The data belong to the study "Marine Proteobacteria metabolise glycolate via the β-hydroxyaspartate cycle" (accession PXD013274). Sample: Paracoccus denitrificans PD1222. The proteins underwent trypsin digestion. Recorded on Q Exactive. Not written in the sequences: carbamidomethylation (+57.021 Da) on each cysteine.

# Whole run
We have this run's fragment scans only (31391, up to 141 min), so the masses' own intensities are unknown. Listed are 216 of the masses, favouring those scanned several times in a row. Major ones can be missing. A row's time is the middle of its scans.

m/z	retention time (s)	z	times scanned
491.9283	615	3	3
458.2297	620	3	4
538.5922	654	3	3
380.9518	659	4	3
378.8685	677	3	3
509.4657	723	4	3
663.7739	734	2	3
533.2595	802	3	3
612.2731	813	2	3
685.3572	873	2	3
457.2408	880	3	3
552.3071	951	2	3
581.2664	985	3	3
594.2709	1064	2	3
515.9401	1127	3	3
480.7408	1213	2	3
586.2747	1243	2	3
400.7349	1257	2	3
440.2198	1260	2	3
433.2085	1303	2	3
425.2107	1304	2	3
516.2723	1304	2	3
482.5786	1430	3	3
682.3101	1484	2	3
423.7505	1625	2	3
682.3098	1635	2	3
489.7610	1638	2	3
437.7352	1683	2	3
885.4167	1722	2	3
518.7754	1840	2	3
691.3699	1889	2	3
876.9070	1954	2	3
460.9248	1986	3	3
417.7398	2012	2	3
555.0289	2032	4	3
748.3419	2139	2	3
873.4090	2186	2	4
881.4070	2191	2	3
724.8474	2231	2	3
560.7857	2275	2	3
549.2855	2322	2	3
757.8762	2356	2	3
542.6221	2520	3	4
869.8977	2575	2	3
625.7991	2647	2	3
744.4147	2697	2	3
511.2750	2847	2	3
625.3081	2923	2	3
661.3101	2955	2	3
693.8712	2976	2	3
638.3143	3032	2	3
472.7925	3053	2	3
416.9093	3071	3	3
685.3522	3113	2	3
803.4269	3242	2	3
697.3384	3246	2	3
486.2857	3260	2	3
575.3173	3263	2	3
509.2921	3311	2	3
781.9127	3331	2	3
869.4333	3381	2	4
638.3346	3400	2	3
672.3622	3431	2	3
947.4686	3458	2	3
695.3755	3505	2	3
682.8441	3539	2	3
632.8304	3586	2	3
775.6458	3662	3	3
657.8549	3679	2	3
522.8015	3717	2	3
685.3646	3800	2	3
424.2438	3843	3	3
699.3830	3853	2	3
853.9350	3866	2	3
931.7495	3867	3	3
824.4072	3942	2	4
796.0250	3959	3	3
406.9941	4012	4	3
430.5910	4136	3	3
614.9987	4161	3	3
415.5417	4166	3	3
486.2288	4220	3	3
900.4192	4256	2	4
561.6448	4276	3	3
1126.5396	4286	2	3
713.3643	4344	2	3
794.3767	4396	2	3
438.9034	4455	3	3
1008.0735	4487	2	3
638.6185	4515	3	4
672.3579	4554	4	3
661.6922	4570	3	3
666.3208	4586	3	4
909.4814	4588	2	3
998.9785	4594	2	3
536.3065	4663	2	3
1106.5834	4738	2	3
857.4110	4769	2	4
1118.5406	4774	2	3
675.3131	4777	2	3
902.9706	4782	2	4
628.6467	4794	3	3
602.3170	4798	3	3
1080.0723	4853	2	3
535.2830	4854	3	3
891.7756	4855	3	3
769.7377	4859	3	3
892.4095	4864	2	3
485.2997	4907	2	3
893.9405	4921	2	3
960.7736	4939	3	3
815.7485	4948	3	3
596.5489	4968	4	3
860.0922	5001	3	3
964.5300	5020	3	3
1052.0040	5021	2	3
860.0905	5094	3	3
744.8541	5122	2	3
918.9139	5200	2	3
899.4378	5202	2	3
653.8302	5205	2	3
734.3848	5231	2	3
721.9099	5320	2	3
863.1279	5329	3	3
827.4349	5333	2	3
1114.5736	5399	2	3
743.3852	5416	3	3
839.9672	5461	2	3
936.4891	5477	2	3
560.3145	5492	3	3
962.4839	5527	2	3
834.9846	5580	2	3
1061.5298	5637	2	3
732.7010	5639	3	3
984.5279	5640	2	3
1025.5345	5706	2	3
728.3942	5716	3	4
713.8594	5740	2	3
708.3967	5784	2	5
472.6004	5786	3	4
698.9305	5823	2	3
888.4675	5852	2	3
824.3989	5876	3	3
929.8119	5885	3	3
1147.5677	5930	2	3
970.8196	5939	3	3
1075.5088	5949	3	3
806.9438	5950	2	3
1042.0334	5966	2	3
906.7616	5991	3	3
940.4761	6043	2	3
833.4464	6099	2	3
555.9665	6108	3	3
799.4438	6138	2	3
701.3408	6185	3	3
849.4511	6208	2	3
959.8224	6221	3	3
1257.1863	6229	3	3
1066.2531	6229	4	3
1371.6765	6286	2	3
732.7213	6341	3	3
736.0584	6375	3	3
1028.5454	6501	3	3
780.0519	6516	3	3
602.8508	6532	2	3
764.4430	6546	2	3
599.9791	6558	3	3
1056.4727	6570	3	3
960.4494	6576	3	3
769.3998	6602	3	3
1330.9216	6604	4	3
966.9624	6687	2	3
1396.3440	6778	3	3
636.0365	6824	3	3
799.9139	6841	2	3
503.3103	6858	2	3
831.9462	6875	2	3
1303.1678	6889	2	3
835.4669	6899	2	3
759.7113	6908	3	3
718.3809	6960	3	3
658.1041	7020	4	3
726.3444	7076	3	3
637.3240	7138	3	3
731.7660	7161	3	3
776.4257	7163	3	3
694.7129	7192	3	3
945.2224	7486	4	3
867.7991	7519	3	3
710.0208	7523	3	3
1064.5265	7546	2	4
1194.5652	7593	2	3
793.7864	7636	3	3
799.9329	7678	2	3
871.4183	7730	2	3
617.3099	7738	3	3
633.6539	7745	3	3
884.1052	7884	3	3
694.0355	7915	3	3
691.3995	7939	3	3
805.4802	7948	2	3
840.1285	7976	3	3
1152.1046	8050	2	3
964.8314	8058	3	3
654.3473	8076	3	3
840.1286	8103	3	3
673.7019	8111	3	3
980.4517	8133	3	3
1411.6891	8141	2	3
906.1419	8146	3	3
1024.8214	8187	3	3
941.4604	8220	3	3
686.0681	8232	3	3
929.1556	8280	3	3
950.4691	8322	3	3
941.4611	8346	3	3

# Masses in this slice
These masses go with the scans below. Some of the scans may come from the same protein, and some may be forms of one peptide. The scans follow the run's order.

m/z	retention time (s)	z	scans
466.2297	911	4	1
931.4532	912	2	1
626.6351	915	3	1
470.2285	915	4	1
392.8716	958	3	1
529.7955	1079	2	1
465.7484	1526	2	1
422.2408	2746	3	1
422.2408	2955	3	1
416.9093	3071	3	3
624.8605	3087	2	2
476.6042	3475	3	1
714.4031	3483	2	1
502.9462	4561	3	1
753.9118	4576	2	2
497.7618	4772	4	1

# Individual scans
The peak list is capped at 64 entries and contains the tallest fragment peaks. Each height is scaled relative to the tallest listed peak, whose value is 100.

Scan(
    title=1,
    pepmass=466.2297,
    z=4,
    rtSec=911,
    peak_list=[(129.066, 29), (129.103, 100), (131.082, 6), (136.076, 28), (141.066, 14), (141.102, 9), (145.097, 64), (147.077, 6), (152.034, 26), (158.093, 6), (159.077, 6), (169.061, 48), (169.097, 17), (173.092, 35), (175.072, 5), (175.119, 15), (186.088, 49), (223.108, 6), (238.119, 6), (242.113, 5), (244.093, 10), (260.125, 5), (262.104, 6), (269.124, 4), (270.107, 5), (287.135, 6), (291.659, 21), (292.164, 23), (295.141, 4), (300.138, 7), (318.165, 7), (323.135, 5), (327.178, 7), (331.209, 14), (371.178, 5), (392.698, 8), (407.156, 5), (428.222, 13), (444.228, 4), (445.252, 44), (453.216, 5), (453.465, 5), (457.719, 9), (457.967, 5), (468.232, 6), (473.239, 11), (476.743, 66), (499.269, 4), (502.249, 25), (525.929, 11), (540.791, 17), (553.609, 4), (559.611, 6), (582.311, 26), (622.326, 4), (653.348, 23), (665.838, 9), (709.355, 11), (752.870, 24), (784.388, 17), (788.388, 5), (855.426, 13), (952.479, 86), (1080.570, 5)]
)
Leading candidate: GQTASSSYKPAMAHNGVR
Confidence: high
Protein: Elongation factor P (efp, A1B2K8)
Fragment annotation:
ion	m/z
y1	175.119
y3	331.209
y4	445.252
y5	582.311
y5²⁺	291.659
y6	653.348
y6²⁺	327.178
y7	784.388
y7²⁺	392.698
y8	855.426
y9	952.479
y9²⁺	476.743
y9³⁺	318.165
y10	1080.570
y10²⁺	540.791
y11²⁺	622.326
y12²⁺	665.838
y12³⁺	444.228
y13²⁺	709.355
y13³⁺	473.239
y14²⁺	752.870
y14³⁺	502.249
y15²⁺	788.388
y15³⁺	525.929
y16³⁺	559.611
b2	186.088
b3	287.135
y9-NH3²⁺	468.232
b2-NH3	169.061
b3-H2O	269.124
b3-NH3	270.107
a2	158.093
internal AS-CO	131.082
internal AS-H2O	141.066
internal PA-CO	141.102
internal TA-CO	145.097
internal SS-CO	147.077
internal AS	159.077
internal PA	169.097
internal TA	173.092
internal SS	175.072
internal TAS-H2O	242.113
internal SSS-H2O	244.093
internal TAS	260.125
internal SSS	262.104
internal YK	292.164
internal PAM	300.138
internal PAMA	371.178
imm. Y	136.076

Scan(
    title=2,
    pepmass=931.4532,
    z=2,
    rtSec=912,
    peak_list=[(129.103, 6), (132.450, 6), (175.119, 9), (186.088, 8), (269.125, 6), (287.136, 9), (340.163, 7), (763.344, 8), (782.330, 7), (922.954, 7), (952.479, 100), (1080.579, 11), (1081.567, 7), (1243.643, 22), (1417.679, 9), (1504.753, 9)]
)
The same neutral mass as scan 1, in a different charge state and at about the same time. The peaks in common include that scan's b2, b3, y1, y9 and y10.
Leading candidate: GQTASSSYKPAMAHNGVR
Confidence: fairly high
Protein: Elongation factor P (efp, A1B2K8)
Fragment annotation:
ion	m/z
y1	175.119
y9	952.479
y10	1080.579
y11	1243.643
y14	1504.753
b2	186.088
b3	287.136
b8	782.330
b14	1417.679
b3-H2O	269.125
b4-H2O	340.163
p-NH3²⁺	922.954

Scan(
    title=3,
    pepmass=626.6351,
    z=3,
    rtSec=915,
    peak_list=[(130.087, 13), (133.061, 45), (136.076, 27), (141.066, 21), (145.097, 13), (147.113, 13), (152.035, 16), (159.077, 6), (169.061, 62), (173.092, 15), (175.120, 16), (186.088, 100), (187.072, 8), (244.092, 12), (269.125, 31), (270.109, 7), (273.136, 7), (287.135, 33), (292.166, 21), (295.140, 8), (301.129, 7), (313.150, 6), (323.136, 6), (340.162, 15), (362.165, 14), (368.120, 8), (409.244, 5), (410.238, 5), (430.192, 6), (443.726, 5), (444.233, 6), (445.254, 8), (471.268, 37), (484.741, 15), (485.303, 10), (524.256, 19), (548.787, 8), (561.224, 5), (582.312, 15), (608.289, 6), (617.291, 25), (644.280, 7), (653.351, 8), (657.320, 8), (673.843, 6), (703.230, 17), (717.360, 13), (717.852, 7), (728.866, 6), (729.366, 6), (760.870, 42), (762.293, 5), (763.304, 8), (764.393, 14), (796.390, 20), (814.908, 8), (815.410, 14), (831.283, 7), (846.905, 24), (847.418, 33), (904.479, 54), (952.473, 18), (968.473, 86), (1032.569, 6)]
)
Relative to scan 2, the neutral mass is about 15.99 Da heavier. The peaks in common include scan 2's b2, b3 and y1. Shifted by that mass: that scan's y9 to 968.473.
Leading candidate: GQTASSSYKPAM(+15.99)AHNGVR
Confidence: high
Protein: Elongation factor P (efp, A1B2K8)
Fragment annotation:
ion	m/z
y1	175.120
y4	445.254
y5	582.312
y6	653.351
y9	968.473
y9²⁺	484.741
y10²⁺	548.787
y12²⁺	673.843
y13²⁺	717.360
y14²⁺	760.870
y15²⁺	796.390
y16²⁺	846.905
b2	186.088
b3	287.135
y9-CH4SO	904.479
y10-CH4SO	1032.569
y14-CH4SO²⁺	728.866
y15-CH4SO²⁺	764.393
y16-CH4SO²⁺	814.908
b2-NH3	169.061
b3-H2O	269.125
b3-NH3	270.109
b4-H2O	340.162
internal AS-H2O	141.066
internal TA-CO	145.097
internal AS	159.077
internal TA	173.092
internal YK	292.166
internal KPAM(+15.99)	444.233
imm. Y	136.076
y14-CH4SO²⁺ M+1	729.366
y16-CH4SO²⁺ M+1	815.410

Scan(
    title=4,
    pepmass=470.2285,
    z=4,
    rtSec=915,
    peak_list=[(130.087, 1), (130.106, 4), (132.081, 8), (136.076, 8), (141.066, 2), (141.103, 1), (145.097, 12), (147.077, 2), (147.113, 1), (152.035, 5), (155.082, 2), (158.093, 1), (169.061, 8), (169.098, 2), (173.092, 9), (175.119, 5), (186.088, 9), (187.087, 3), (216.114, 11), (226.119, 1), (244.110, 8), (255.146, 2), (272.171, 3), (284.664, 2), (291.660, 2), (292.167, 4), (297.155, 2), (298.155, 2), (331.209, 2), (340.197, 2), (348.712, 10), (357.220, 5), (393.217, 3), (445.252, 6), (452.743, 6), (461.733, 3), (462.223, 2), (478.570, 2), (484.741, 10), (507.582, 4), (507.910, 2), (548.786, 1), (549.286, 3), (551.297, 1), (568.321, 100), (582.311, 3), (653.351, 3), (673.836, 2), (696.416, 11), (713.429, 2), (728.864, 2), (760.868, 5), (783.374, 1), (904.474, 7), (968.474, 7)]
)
The same neutral mass as scan 3, at another charge and at about the same time. Shared peaks include that scan's y4, y5, y6, y9, y9²⁺, y10²⁺, y12²⁺ and y14²⁺.
Leading candidate: GQTASSSYKPAM(+15.99)AHNGVR
Confidence: high
Protein: Elongation factor P (efp, A1B2K8)
Fragment annotation:
ion	m/z
y1	175.119
y3	331.209
y4	445.252
y5	582.311
y5²⁺	291.660
y6	653.351
y9	968.474
y9²⁺	484.741
y10²⁺	548.786
y12²⁺	673.836
y13³⁺	478.570
y14²⁺	760.868
y14³⁺	507.582
b2	186.088
y9-CH4SO	904.474
y9-CH4SO²⁺	452.743
b2-NH3	169.061
a2	158.093
imm. Y	136.076

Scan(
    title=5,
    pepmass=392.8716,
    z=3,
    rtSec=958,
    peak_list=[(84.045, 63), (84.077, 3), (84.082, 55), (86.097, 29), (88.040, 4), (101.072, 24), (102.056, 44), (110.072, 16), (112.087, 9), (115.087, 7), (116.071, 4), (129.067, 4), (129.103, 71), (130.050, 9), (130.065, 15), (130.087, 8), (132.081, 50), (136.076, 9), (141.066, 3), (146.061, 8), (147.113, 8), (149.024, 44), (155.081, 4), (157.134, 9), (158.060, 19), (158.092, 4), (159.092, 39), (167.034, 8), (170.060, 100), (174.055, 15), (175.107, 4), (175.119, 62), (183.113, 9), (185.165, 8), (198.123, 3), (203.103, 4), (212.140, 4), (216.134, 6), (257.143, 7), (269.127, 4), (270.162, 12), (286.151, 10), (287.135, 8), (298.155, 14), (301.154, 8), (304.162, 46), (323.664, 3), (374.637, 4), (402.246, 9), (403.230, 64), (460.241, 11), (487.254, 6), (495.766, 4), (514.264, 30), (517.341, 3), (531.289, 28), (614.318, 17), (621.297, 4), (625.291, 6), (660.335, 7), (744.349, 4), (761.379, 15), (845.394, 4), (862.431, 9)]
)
Leading candidate: WKTTEQVER
Confidence: high
Protein: Elongation factor P (efp, A1B2K8)
Fragment annotation:
ion	m/z
y1	175.119
y2	304.162
y3	403.230
y4	531.289
y5	660.335
y6	761.379
y7	862.431
y8²⁺	495.766
b2²⁺	158.092
b5²⁺	323.664
y2-H2O	286.151
y2-NH3	287.135
y4-NH3	514.264
y4-H2O²⁺	257.143
y6-NH3	744.349
y7-NH3	845.394
y8-NH3²⁺	487.254
b2-NH3	298.155
internal KTTE	460.241
imm. E-H2O	84.045
imm. K-NH3	84.082
imm. Q	101.072
imm. E	102.056
imm. R-NH3	112.087
imm. W	159.092

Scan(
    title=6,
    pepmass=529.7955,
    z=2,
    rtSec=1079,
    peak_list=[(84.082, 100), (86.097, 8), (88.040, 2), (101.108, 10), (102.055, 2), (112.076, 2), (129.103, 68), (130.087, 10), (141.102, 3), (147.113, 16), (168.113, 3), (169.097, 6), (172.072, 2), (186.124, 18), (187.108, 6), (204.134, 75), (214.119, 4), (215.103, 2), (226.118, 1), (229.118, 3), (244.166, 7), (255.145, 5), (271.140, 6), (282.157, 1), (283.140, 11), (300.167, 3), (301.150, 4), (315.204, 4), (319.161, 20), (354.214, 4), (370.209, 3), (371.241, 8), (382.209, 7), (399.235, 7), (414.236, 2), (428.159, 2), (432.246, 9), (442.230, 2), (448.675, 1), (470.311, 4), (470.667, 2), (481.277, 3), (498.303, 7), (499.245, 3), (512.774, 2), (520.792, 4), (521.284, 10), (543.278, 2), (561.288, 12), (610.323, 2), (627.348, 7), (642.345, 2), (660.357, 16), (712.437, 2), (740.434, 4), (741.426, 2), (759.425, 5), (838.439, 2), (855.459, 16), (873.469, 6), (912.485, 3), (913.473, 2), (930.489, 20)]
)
Leading candidate: KGNVVEIDGK
Confidence: high
Protein: Elongation factor P (efp, A1B2K8)
Fragment annotation:
ion	m/z
y1	147.113
y2	204.134
y3	319.161
y4	432.246
y5	561.288
y6	660.357
y7	759.425
y8	873.469
y9	930.489
b2	186.124
b3	300.167
b4	399.235
b5	498.303
b6	627.348
b7	740.434
b8	855.459
b9	912.485
y1-H2O	129.103
y1-NH3	130.087
y2-NH3	187.108
y3-H2O	301.150
y4-H2O	414.236
y5-H2O	543.278
y6-H2O	642.345
b2-H2O	168.113
b2-NH3	169.097
b3-H2O	282.157
b3-NH3	283.140
b4-NH3	382.209
b5-NH3	481.277
b6-NH3	610.323
b8-NH3	838.439
a1	101.108
a4	371.241
a5	470.311
a7	712.437
p-H2O²⁺	520.792
p-NH3²⁺	521.284
internal GN	172.072
internal NV	214.119
internal VE	229.118
internal GNV	271.140
internal GNVV	370.209
internal NVVE	442.230
imm. K-NH3	84.082
imm. L/I	86.097
imm. D	88.040
imm. E	102.055

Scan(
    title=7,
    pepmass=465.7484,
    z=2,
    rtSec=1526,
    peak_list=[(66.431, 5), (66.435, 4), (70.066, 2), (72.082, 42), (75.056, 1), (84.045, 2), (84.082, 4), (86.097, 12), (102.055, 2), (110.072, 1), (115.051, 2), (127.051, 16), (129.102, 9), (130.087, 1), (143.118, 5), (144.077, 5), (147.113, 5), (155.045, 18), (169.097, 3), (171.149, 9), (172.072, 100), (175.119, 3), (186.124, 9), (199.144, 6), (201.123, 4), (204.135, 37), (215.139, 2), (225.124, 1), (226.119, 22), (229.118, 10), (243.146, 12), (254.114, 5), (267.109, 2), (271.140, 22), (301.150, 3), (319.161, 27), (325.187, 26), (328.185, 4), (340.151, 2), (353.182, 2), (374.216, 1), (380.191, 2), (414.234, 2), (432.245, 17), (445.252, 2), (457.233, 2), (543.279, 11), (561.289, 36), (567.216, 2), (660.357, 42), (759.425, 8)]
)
Against scan 6, the neutral mass is about 128.09 Da lighter. The peaks in common include that scan's y1, y2, y3, y4, y5, y6 and y7. Moved by the same mass: scan 6's b3 to 172.072 (b2 here), b4 to 271.140 (b3 here).
Leading candidate: GNVVEIDGK
Confidence: high
Protein: Elongation factor P (efp, A1B2K8)
Fragment annotation:
ion	m/z
y1	147.113
y2	204.135
y3	319.161
y4	432.245
y5	561.289
y6	660.357
y7	759.425
b2	172.072
b3	271.140
y1-H2O	129.102
y1-NH3	130.087
y2-H2O	186.124
y3-H2O	301.150
y4-H2O	414.234
y5-H2O	543.279
b2-NH3	155.045
b3-NH3	254.114
b4-NH3	353.182
a2	144.077
a3	243.146
p-NH3²⁺	457.233
internal VV-CO	171.149
internal VV	199.144
internal VE-CO	201.123
internal VE	229.118
internal VVE	328.185
imm. V	72.082
imm. E-H2O	84.045
imm. K-NH3	84.082
imm. L/I	86.097
imm. E	102.055

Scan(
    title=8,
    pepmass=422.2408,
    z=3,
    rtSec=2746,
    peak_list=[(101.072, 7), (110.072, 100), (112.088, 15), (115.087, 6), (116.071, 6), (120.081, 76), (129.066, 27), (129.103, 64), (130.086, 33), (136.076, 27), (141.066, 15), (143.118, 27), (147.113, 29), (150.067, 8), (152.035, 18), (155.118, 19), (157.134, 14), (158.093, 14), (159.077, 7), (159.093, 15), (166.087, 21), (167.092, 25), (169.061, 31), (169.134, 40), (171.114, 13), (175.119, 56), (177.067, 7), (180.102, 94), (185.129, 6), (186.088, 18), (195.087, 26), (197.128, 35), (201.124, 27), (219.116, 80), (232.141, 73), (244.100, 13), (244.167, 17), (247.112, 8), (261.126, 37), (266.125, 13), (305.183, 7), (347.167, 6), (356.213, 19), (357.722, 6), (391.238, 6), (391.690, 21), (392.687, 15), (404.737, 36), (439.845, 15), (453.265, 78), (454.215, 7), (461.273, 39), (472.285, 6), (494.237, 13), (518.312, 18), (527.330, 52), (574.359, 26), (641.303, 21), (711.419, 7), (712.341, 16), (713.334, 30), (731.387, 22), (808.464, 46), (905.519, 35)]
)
Leading candidate: IM(+15.99)VPPHIGVGTK
Confidence: high
Protein: Elongation factor P (efp, A1B2K8)
Fragment annotation:
ion	m/z
y1	147.113
y3	305.183
y5	461.273
y6	574.359
y7	711.419
y7²⁺	356.213
y8	808.464
y8²⁺	404.737
y9	905.519
y9²⁺	453.265
b2	261.126
y1-H2O	129.103
y1-NH3	130.086
y2-NH3²⁺	116.071
b2-CH4SO	197.128
imm. H	110.072
Apparently also in the isolation window: GQGLGHAFFDGR/3 at m/z 421.21, with y1 175.119, b2 186.088, y2 232.141, y3 347.167, y4 494.237, y5 641.303, y6 712.341

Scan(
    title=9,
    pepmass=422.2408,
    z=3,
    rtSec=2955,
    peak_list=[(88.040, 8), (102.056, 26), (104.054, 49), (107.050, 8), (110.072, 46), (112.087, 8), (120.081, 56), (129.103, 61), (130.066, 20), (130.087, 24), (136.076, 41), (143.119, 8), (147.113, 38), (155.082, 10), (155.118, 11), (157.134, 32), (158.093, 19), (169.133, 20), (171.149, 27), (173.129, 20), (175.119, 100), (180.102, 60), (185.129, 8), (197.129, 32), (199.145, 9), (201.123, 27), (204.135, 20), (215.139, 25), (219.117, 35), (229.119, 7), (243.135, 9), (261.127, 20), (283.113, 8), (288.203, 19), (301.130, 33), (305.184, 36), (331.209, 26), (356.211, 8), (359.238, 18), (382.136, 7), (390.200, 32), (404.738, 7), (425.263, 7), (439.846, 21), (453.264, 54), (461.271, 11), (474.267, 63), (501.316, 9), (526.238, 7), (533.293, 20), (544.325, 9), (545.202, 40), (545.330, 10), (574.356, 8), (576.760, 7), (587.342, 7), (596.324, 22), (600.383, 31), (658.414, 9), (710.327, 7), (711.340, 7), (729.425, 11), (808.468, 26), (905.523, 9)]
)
The same precursor as scan 8, but 3 min later. Recurring here: that scan's y3, y5, y6, y7²⁺, y8, y8²⁺, y9 and y9²⁺.
Leading candidate: IM(+15.99)VPPHIGVGTK
Confidence: high
Protein: Elongation factor P (efp, A1B2K8)
Fragment annotation:
ion	m/z
y1	147.113
y3	305.184
y5	461.271
y6	574.356
y7²⁺	356.211
y8	808.468
y8²⁺	404.738
y9	905.523
y9²⁺	453.264
b2	261.127
y1-H2O	129.103
y1-NH3	130.087
b2-CH4SO	197.129
imm. M	104.054
imm. H	110.072

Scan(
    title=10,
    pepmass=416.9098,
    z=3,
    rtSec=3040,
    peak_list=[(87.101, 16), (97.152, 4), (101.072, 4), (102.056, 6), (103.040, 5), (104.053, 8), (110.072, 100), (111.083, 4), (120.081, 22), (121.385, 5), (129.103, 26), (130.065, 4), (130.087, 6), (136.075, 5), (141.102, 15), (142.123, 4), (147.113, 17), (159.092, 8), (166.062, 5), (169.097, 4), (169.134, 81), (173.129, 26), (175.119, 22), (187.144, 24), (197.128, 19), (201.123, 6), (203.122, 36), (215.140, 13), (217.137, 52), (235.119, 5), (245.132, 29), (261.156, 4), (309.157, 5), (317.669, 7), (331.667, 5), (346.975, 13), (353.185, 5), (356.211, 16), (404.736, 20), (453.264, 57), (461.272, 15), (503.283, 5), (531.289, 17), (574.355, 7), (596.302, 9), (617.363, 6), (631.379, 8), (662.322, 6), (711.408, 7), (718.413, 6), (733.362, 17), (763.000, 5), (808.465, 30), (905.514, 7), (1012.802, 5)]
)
Compared with scan 8, the neutral mass is about 15.99 Da lighter. The peaks in common include that scan's y5, y6, y7, y7²⁺, y8, y8²⁺, y9 and y9²⁺. Moved by the same mass: that scan's b2 to 245.132.
Leading candidate: IMVPPHIGVGTK
Confidence: high
Protein: Elongation factor P (efp, A1B2K8)
Fragment annotation:
ion	m/z
y1	147.113
y5	461.272
y6	574.355
y7	711.408
y7²⁺	356.211
y8	808.465
y8²⁺	404.736
y9	905.514
y9²⁺	453.264
b2	245.132
y1-H2O	129.103
y1-NH3	130.087
a2	217.137
internal VP-CO	169.134
internal VP	197.128
internal PH	235.119
imm. M	104.053
imm. H	110.072

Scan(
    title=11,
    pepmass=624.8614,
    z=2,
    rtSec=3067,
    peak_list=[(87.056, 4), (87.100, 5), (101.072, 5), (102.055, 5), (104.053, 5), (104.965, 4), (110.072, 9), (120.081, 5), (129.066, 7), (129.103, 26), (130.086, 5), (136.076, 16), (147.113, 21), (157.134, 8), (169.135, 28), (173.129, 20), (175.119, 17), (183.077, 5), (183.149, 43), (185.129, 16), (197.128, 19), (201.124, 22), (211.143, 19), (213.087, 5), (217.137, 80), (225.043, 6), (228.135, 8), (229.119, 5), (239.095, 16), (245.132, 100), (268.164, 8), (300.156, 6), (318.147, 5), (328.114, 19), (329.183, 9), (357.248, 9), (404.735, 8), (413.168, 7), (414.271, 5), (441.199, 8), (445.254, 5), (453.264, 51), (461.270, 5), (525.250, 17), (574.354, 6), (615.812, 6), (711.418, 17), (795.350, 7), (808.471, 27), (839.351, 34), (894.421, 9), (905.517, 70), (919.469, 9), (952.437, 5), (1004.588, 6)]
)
Same neutral mass as scan 10, in a different charge state and at about the same time. The peaks in common include scan 10's y1, y5, y6, y7, y8, y8²⁺, y9 and y9²⁺.
Leading candidate: IMVPPHIGVGTK
Confidence: high
Protein: Elongation factor P (efp, A1B2K8)
Fragment annotation:
ion	m/z
y1	147.113
y5	461.270
y6	574.354
y7	711.418
y8	808.471
y8²⁺	404.735
y9	905.517
y9²⁺	453.264
y10	1004.588
b2	245.132
y1-H2O	129.103
y1-NH3	130.086
b6-H2O²⁺	329.183
a2	217.137
internal VP-CO	169.135
internal VP	197.128
internal PPHI	445.254
imm. M	104.053
imm. H	110.072

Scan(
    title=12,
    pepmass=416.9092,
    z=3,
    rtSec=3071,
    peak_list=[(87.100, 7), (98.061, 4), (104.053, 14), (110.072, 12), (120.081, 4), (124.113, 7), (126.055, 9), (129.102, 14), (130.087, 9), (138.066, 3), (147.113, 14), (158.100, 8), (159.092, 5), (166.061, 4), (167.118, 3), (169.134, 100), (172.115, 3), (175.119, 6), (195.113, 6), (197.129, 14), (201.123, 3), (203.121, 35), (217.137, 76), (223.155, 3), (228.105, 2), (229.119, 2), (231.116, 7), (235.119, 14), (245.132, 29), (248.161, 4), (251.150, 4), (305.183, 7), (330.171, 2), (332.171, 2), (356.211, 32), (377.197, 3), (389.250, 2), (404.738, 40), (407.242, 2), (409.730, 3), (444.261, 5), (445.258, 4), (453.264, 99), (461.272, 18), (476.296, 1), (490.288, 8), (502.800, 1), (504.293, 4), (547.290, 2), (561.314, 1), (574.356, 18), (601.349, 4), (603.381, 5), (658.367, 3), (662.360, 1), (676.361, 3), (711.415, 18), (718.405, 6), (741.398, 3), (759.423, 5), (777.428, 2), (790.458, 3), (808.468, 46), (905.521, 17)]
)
Same precursor as scan 10. Recurring here: that scan's y5, y6, y7, y7²⁺, y8, y8²⁺, y9 and y9²⁺.
Leading candidate: IMVPPHIGVGTK
Confidence: high
Protein: Elongation factor P (efp, A1B2K8)
Fragment annotation:
ion	m/z
y1	147.113
y2	248.161
y3	305.183
y5	461.272
y6	574.356
y7	711.415
y7²⁺	356.211
y8	808.468
y8²⁺	404.738
y9	905.521
y9²⁺	453.264
y10²⁺	502.800
b2	245.132
y1-H2O	129.102
y1-NH3	130.087
y8-H2O	790.458
y9-H2O²⁺	444.261
a2	217.137
internal PP-CO	167.118
internal VP-CO	169.134
internal PP	195.113
internal VP	197.129
internal MV-CO	203.121
internal HI-CO	223.155
internal MV	231.116
internal PH	235.119
internal HI	251.150
internal PPH	332.171
internal HIGV	407.242
internal PPHI	445.258
internal PHIGV	504.293
internal PHIGVG	561.314
internal PPHIGV	601.349
imm. M	104.053
imm. H	110.072

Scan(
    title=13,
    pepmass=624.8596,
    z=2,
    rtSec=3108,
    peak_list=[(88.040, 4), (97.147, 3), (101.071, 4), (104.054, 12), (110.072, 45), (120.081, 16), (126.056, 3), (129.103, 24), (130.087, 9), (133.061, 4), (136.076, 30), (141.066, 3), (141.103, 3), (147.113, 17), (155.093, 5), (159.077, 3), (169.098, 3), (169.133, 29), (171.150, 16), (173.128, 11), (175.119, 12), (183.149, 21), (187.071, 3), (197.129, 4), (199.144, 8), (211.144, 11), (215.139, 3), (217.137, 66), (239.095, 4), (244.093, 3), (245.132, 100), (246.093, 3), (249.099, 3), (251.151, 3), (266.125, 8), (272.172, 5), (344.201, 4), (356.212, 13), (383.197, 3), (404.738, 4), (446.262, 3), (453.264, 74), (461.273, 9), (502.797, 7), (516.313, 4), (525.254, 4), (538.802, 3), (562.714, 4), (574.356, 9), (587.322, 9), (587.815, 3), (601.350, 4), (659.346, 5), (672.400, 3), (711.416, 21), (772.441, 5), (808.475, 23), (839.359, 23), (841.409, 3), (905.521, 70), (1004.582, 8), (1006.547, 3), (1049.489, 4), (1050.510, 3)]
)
Same neutral mass as scan 12, in a different charge state. The peaks in common include scan 12's y6, y7, y7²⁺, y8, y8²⁺, y9, y9²⁺ and y10²⁺.
Leading candidate: IMVPPHIGVGTK
Confidence: high
Protein: Elongation factor P (efp, A1B2K8)
Fragment annotation:
ion	m/z
y1	147.113
y5	461.273
y6	574.356
y7	711.416
y7²⁺	356.212
y8	808.475
y8²⁺	404.738
y9	905.521
y9²⁺	453.264
y10	1004.582
y10²⁺	502.797
b2	245.132
b3	344.201
y1-H2O	129.103
y1-NH3	130.087
a2	217.137
internal GT-H2O	141.066
internal GT	159.077
internal VP-CO	169.133
internal VP	197.129
internal HI	251.151
internal PPHIGV	601.350
imm. M	104.054
imm. H	110.072

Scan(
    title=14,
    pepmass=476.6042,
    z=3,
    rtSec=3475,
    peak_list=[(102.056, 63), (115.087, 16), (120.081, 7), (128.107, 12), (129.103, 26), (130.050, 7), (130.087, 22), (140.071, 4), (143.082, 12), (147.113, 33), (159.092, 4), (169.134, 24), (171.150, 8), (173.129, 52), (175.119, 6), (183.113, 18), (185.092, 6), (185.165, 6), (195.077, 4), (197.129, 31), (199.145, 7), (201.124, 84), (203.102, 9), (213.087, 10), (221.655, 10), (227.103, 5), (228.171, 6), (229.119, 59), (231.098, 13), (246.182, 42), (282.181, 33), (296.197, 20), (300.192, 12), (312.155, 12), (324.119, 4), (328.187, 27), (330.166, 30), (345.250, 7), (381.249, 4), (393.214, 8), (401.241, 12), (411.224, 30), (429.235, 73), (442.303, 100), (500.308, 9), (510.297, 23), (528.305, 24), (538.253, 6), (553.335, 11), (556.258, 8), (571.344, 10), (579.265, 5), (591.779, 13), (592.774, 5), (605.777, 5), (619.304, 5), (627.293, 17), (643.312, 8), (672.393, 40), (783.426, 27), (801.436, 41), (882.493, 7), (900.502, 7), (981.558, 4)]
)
Leading candidate: VTVEVVETEPVVK
Confidence: high
Protein: Elongation factor P (efp, A1B2K8)
Fragment annotation:
ion	m/z
y1	147.113
y2	246.182
y3	345.250
y3²⁺	173.129
y4	442.303
y4²⁺	221.655
y5	571.344
y6	672.393
y7	801.436
y8	900.502
b2	201.124
b3	300.192
b4	429.235
b5	528.305
y1-H2O	129.103
y1-NH3	130.087
y2-H2O	228.171
y5-H2O	553.335
y6-NH3²⁺	328.187
y7-H2O	783.426
y8-H2O	882.493
y9-H2O	981.558
b2-H2O	183.113
b3-H2O	282.181
b4-H2O	411.224
b5-H2O	510.297
a4	401.241
a5	500.308
internal PV-CO	169.134
internal VV-CO	171.150
internal PV	197.129
internal VV	199.145
internal ET-CO	203.102
internal ET-H2O	213.087
internal EP	227.103
internal VE	229.119
internal ET	231.098
internal PVV	296.197
internal TVE-H2O	312.155
internal TVE	330.166
imm. E	102.056

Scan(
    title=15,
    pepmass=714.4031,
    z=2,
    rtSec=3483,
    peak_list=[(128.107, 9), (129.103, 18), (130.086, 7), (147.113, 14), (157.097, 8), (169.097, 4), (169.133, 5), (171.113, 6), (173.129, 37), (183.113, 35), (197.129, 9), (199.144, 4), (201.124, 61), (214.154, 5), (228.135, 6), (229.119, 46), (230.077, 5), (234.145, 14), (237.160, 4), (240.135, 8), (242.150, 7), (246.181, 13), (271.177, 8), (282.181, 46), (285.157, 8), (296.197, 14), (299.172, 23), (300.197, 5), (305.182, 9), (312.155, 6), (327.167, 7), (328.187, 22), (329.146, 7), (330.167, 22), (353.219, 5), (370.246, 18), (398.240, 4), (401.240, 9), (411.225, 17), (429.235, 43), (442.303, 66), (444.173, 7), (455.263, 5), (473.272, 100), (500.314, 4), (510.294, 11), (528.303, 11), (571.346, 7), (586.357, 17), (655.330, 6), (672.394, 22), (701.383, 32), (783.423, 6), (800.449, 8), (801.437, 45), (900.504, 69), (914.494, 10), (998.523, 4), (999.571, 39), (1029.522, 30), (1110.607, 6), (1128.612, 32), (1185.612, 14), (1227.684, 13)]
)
Same neutral mass as scan 14, in a different charge state and at about the same time. Shared peaks include scan 14's b5, y1, y2, y4, y5, y6, y7 and y8.
Leading candidate: VTVEVVETEPVVK
Confidence: high
Protein: Elongation factor P (efp, A1B2K8)
Fragment annotation:
ion	m/z
y1	147.113
y2	246.181
y4	442.303
y5	571.346
y6	672.394
y7	801.437
y8	900.504
y9	999.571
y10	1128.612
y11	1227.684
b2	201.124
b4	429.235
b5	528.303
y1-H2O	129.103
y1-NH3	130.086
y6-NH3²⁺	328.187
y7-H2O	783.423
y10-H2O	1110.607
b2-H2O	183.113
b3-H2O	282.181
b4-H2O	411.225
b5-H2O	510.294
a2	173.129
a4	401.240
internal PV-CO	169.133
internal PV	197.129
internal VV	199.144
internal VE	229.119
internal PVV	296.197
internal TVE-H2O	312.155
internal TVE	330.167
Apparently also in the isolation window: AGIGVDNVDIPAASK/2 at m/z 713.88, with y2 234.145, b3 242.150, b4 299.172, y3 305.182, b5 398.240, y5 473.272, y6 586.357, y7 701.383, y8 800.449, y9 914.494, y10 1029.522, y12 1185.612

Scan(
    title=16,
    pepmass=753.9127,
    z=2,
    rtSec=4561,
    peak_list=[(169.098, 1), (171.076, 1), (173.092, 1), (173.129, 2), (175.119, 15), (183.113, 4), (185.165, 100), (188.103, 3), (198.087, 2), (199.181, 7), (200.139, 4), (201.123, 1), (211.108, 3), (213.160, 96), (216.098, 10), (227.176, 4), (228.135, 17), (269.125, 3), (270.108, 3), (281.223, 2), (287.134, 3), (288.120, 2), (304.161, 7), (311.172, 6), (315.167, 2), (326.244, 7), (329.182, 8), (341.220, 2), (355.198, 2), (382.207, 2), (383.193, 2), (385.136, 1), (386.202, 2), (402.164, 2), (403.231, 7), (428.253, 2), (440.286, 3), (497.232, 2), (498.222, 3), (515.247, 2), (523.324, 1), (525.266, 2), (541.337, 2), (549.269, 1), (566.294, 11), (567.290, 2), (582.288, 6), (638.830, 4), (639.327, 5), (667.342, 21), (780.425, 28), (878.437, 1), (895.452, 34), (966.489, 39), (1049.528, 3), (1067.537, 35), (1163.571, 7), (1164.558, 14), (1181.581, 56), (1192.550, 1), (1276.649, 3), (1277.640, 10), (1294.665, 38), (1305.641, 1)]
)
Leading candidate: VIINTADLTYVER
Confidence: high
Protein: Elongation factor P (efp, A1B2K8)
Fragment annotation:
ion	m/z
y1	175.119
y2	304.161
y3	403.231
y4	566.294
y5	667.342
y6	780.425
y7	895.452
y8	966.489
y9	1067.537
y10	1181.581
y11	1294.665
b2	213.160
b3	326.244
b4	440.286
b5	541.337
y2-NH3	287.134
y3-NH3	386.202
y4-NH3	549.269
y6-NH3²⁺	382.207
y9-H2O	1049.528
y9-H2O²⁺	525.266
y10-H2O	1163.571
y10-NH3	1164.558
y10-H2O²⁺	582.288
y11-H2O	1276.649
y11-NH3	1277.640
y11-H2O²⁺	638.830
y11-NH3²⁺	639.327
b5-H2O	523.324
a2	185.165
internal TA	173.092
internal NT-CO	188.103
internal NT-H2O	198.087
internal II-CO	199.181
internal IN-CO	200.139
internal NT	216.098
internal II	227.176
internal IN	228.135
internal TAD-H2O	270.108
internal TAD	288.120
internal INT-H2O	311.172
internal INT	329.182
internal IIN	341.220
internal NTAD	402.164

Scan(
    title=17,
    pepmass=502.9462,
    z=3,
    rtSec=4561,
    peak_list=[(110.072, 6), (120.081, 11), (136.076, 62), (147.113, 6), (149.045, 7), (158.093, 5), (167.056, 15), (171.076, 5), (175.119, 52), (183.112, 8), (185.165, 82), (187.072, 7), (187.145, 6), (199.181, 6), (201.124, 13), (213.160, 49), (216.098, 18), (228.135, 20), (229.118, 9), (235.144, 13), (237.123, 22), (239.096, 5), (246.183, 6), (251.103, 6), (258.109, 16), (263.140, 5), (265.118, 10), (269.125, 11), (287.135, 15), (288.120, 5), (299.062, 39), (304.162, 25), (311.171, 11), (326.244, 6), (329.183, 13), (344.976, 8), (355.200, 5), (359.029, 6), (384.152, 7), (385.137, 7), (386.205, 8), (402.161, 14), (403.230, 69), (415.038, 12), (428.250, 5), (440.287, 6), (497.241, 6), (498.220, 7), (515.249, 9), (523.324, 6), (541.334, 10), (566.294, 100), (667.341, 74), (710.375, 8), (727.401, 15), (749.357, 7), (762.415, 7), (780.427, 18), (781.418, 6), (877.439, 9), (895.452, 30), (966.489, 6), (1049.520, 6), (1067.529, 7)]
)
The same neutral mass as scan 16, at another charge and at about the same time. The peaks in common include that scan's y2, y3, y4, y5, y6, y7, y8 and y9.
Leading candidate: VIINTADLTYVER
Confidence: high
Protein: Elongation factor P (efp, A1B2K8)
Fragment annotation:
ion	m/z
y1	175.119
y2	304.162
y3	403.230
y4	566.294
y5	667.341
y6	780.427
y7	895.452
y8	966.489
y9	1067.529
b2	213.160
b3	326.244
b4	440.287
b5	541.334
b7	727.401
y1-NH3	158.093
y2-NH3	287.135
y3-NH3	386.205
y6-H2O	762.415
y7-H2O	877.439
y9-H2O	1049.520
b5-H2O	523.324
b7-NH3	710.375
a2	185.165
internal AD	187.072
internal DL-CO	201.124
internal NT	216.098
internal IN	228.135
internal DL	229.118
internal YV-CO	235.144
internal TY-CO	237.123
internal YV	263.140
internal TY	265.118
internal TAD	288.120
internal INT-H2O	311.171
internal INT	329.183
internal NTAD	402.161
imm. Y	136.076

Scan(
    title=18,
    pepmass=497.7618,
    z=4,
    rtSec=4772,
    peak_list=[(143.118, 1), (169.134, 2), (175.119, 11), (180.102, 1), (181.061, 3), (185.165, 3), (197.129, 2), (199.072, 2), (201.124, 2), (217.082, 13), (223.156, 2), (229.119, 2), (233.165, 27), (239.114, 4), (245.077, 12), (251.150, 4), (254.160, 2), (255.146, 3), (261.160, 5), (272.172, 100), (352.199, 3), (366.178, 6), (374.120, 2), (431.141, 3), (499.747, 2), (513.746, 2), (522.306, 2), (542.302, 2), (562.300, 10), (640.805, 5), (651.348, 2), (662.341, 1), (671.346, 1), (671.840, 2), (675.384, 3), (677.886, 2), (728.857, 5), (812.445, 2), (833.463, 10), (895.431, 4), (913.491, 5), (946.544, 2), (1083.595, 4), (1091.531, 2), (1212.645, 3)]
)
Leading candidate: FLDEEGITHLPVHLDPR
Confidence: fairly high
Protein: Redoxin domain protein (Pden_2023, A1B3M1)
Fragment annotation:
ion	m/z
y1	175.119
y2	272.172
y7	833.463
y8	946.544
y9	1083.595
y9²⁺	542.302
y12²⁺	677.886
b2	261.160
y2-H2O	254.160
y2-NH3	255.146
a2	233.165
internal PV-CO	169.134
internal PV	197.129
internal LD-CO	201.124
internal DE-CO	217.082
internal HL-CO	223.156
internal LD	229.119
internal TH	239.114
internal DE	245.077
internal HL	251.150
internal ITH	352.199
internal HLD	366.178
internal DEE	374.120
internal DEEG	431.141
internal PVHLD	562.300

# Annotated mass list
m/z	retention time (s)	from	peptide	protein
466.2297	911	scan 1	GQTASSSYKPAMAHNGVR	efp
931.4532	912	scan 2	GQTASSSYKPAMAHNGVR	efp
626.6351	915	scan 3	GQTASSSYKPAM(+15.99)AHNGVR	efp
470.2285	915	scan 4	GQTASSSYKPAM(+15.99)AHNGVR	efp
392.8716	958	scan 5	WKTTEQVER	efp
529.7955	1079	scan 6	KGNVVEIDGK	efp
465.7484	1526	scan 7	GNVVEIDGK	efp
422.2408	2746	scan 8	IM(+15.99)VPPHIGVGTK	efp
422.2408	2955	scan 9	IM(+15.99)VPPHIGVGTK	efp
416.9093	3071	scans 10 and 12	IMVPPHIGVGTK	efp
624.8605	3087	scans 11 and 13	IMVPPHIGVGTK	efp
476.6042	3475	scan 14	VTVEVVETEPVVK	efp
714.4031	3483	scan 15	VTVEVVETEPVVK	efp
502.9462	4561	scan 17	VIINTADLTYVER	efp
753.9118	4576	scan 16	VIINTADLTYVER	efp
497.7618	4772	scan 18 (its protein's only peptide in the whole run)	FLDEEGITHLPVHLDPR	Redoxin domain protein (A1B3M1) (rests on one peptide)

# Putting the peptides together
- Scans 1, 2, 3, 4, 5, 6, 7, 8, 9, 10, 11, 12, 13, 14, 15, 16 and 17: 7 peptides of Elongation factor P (efp, A1B2K8). These scans cover residues 29-38, 74-82 and 149-204 of its 207 residues.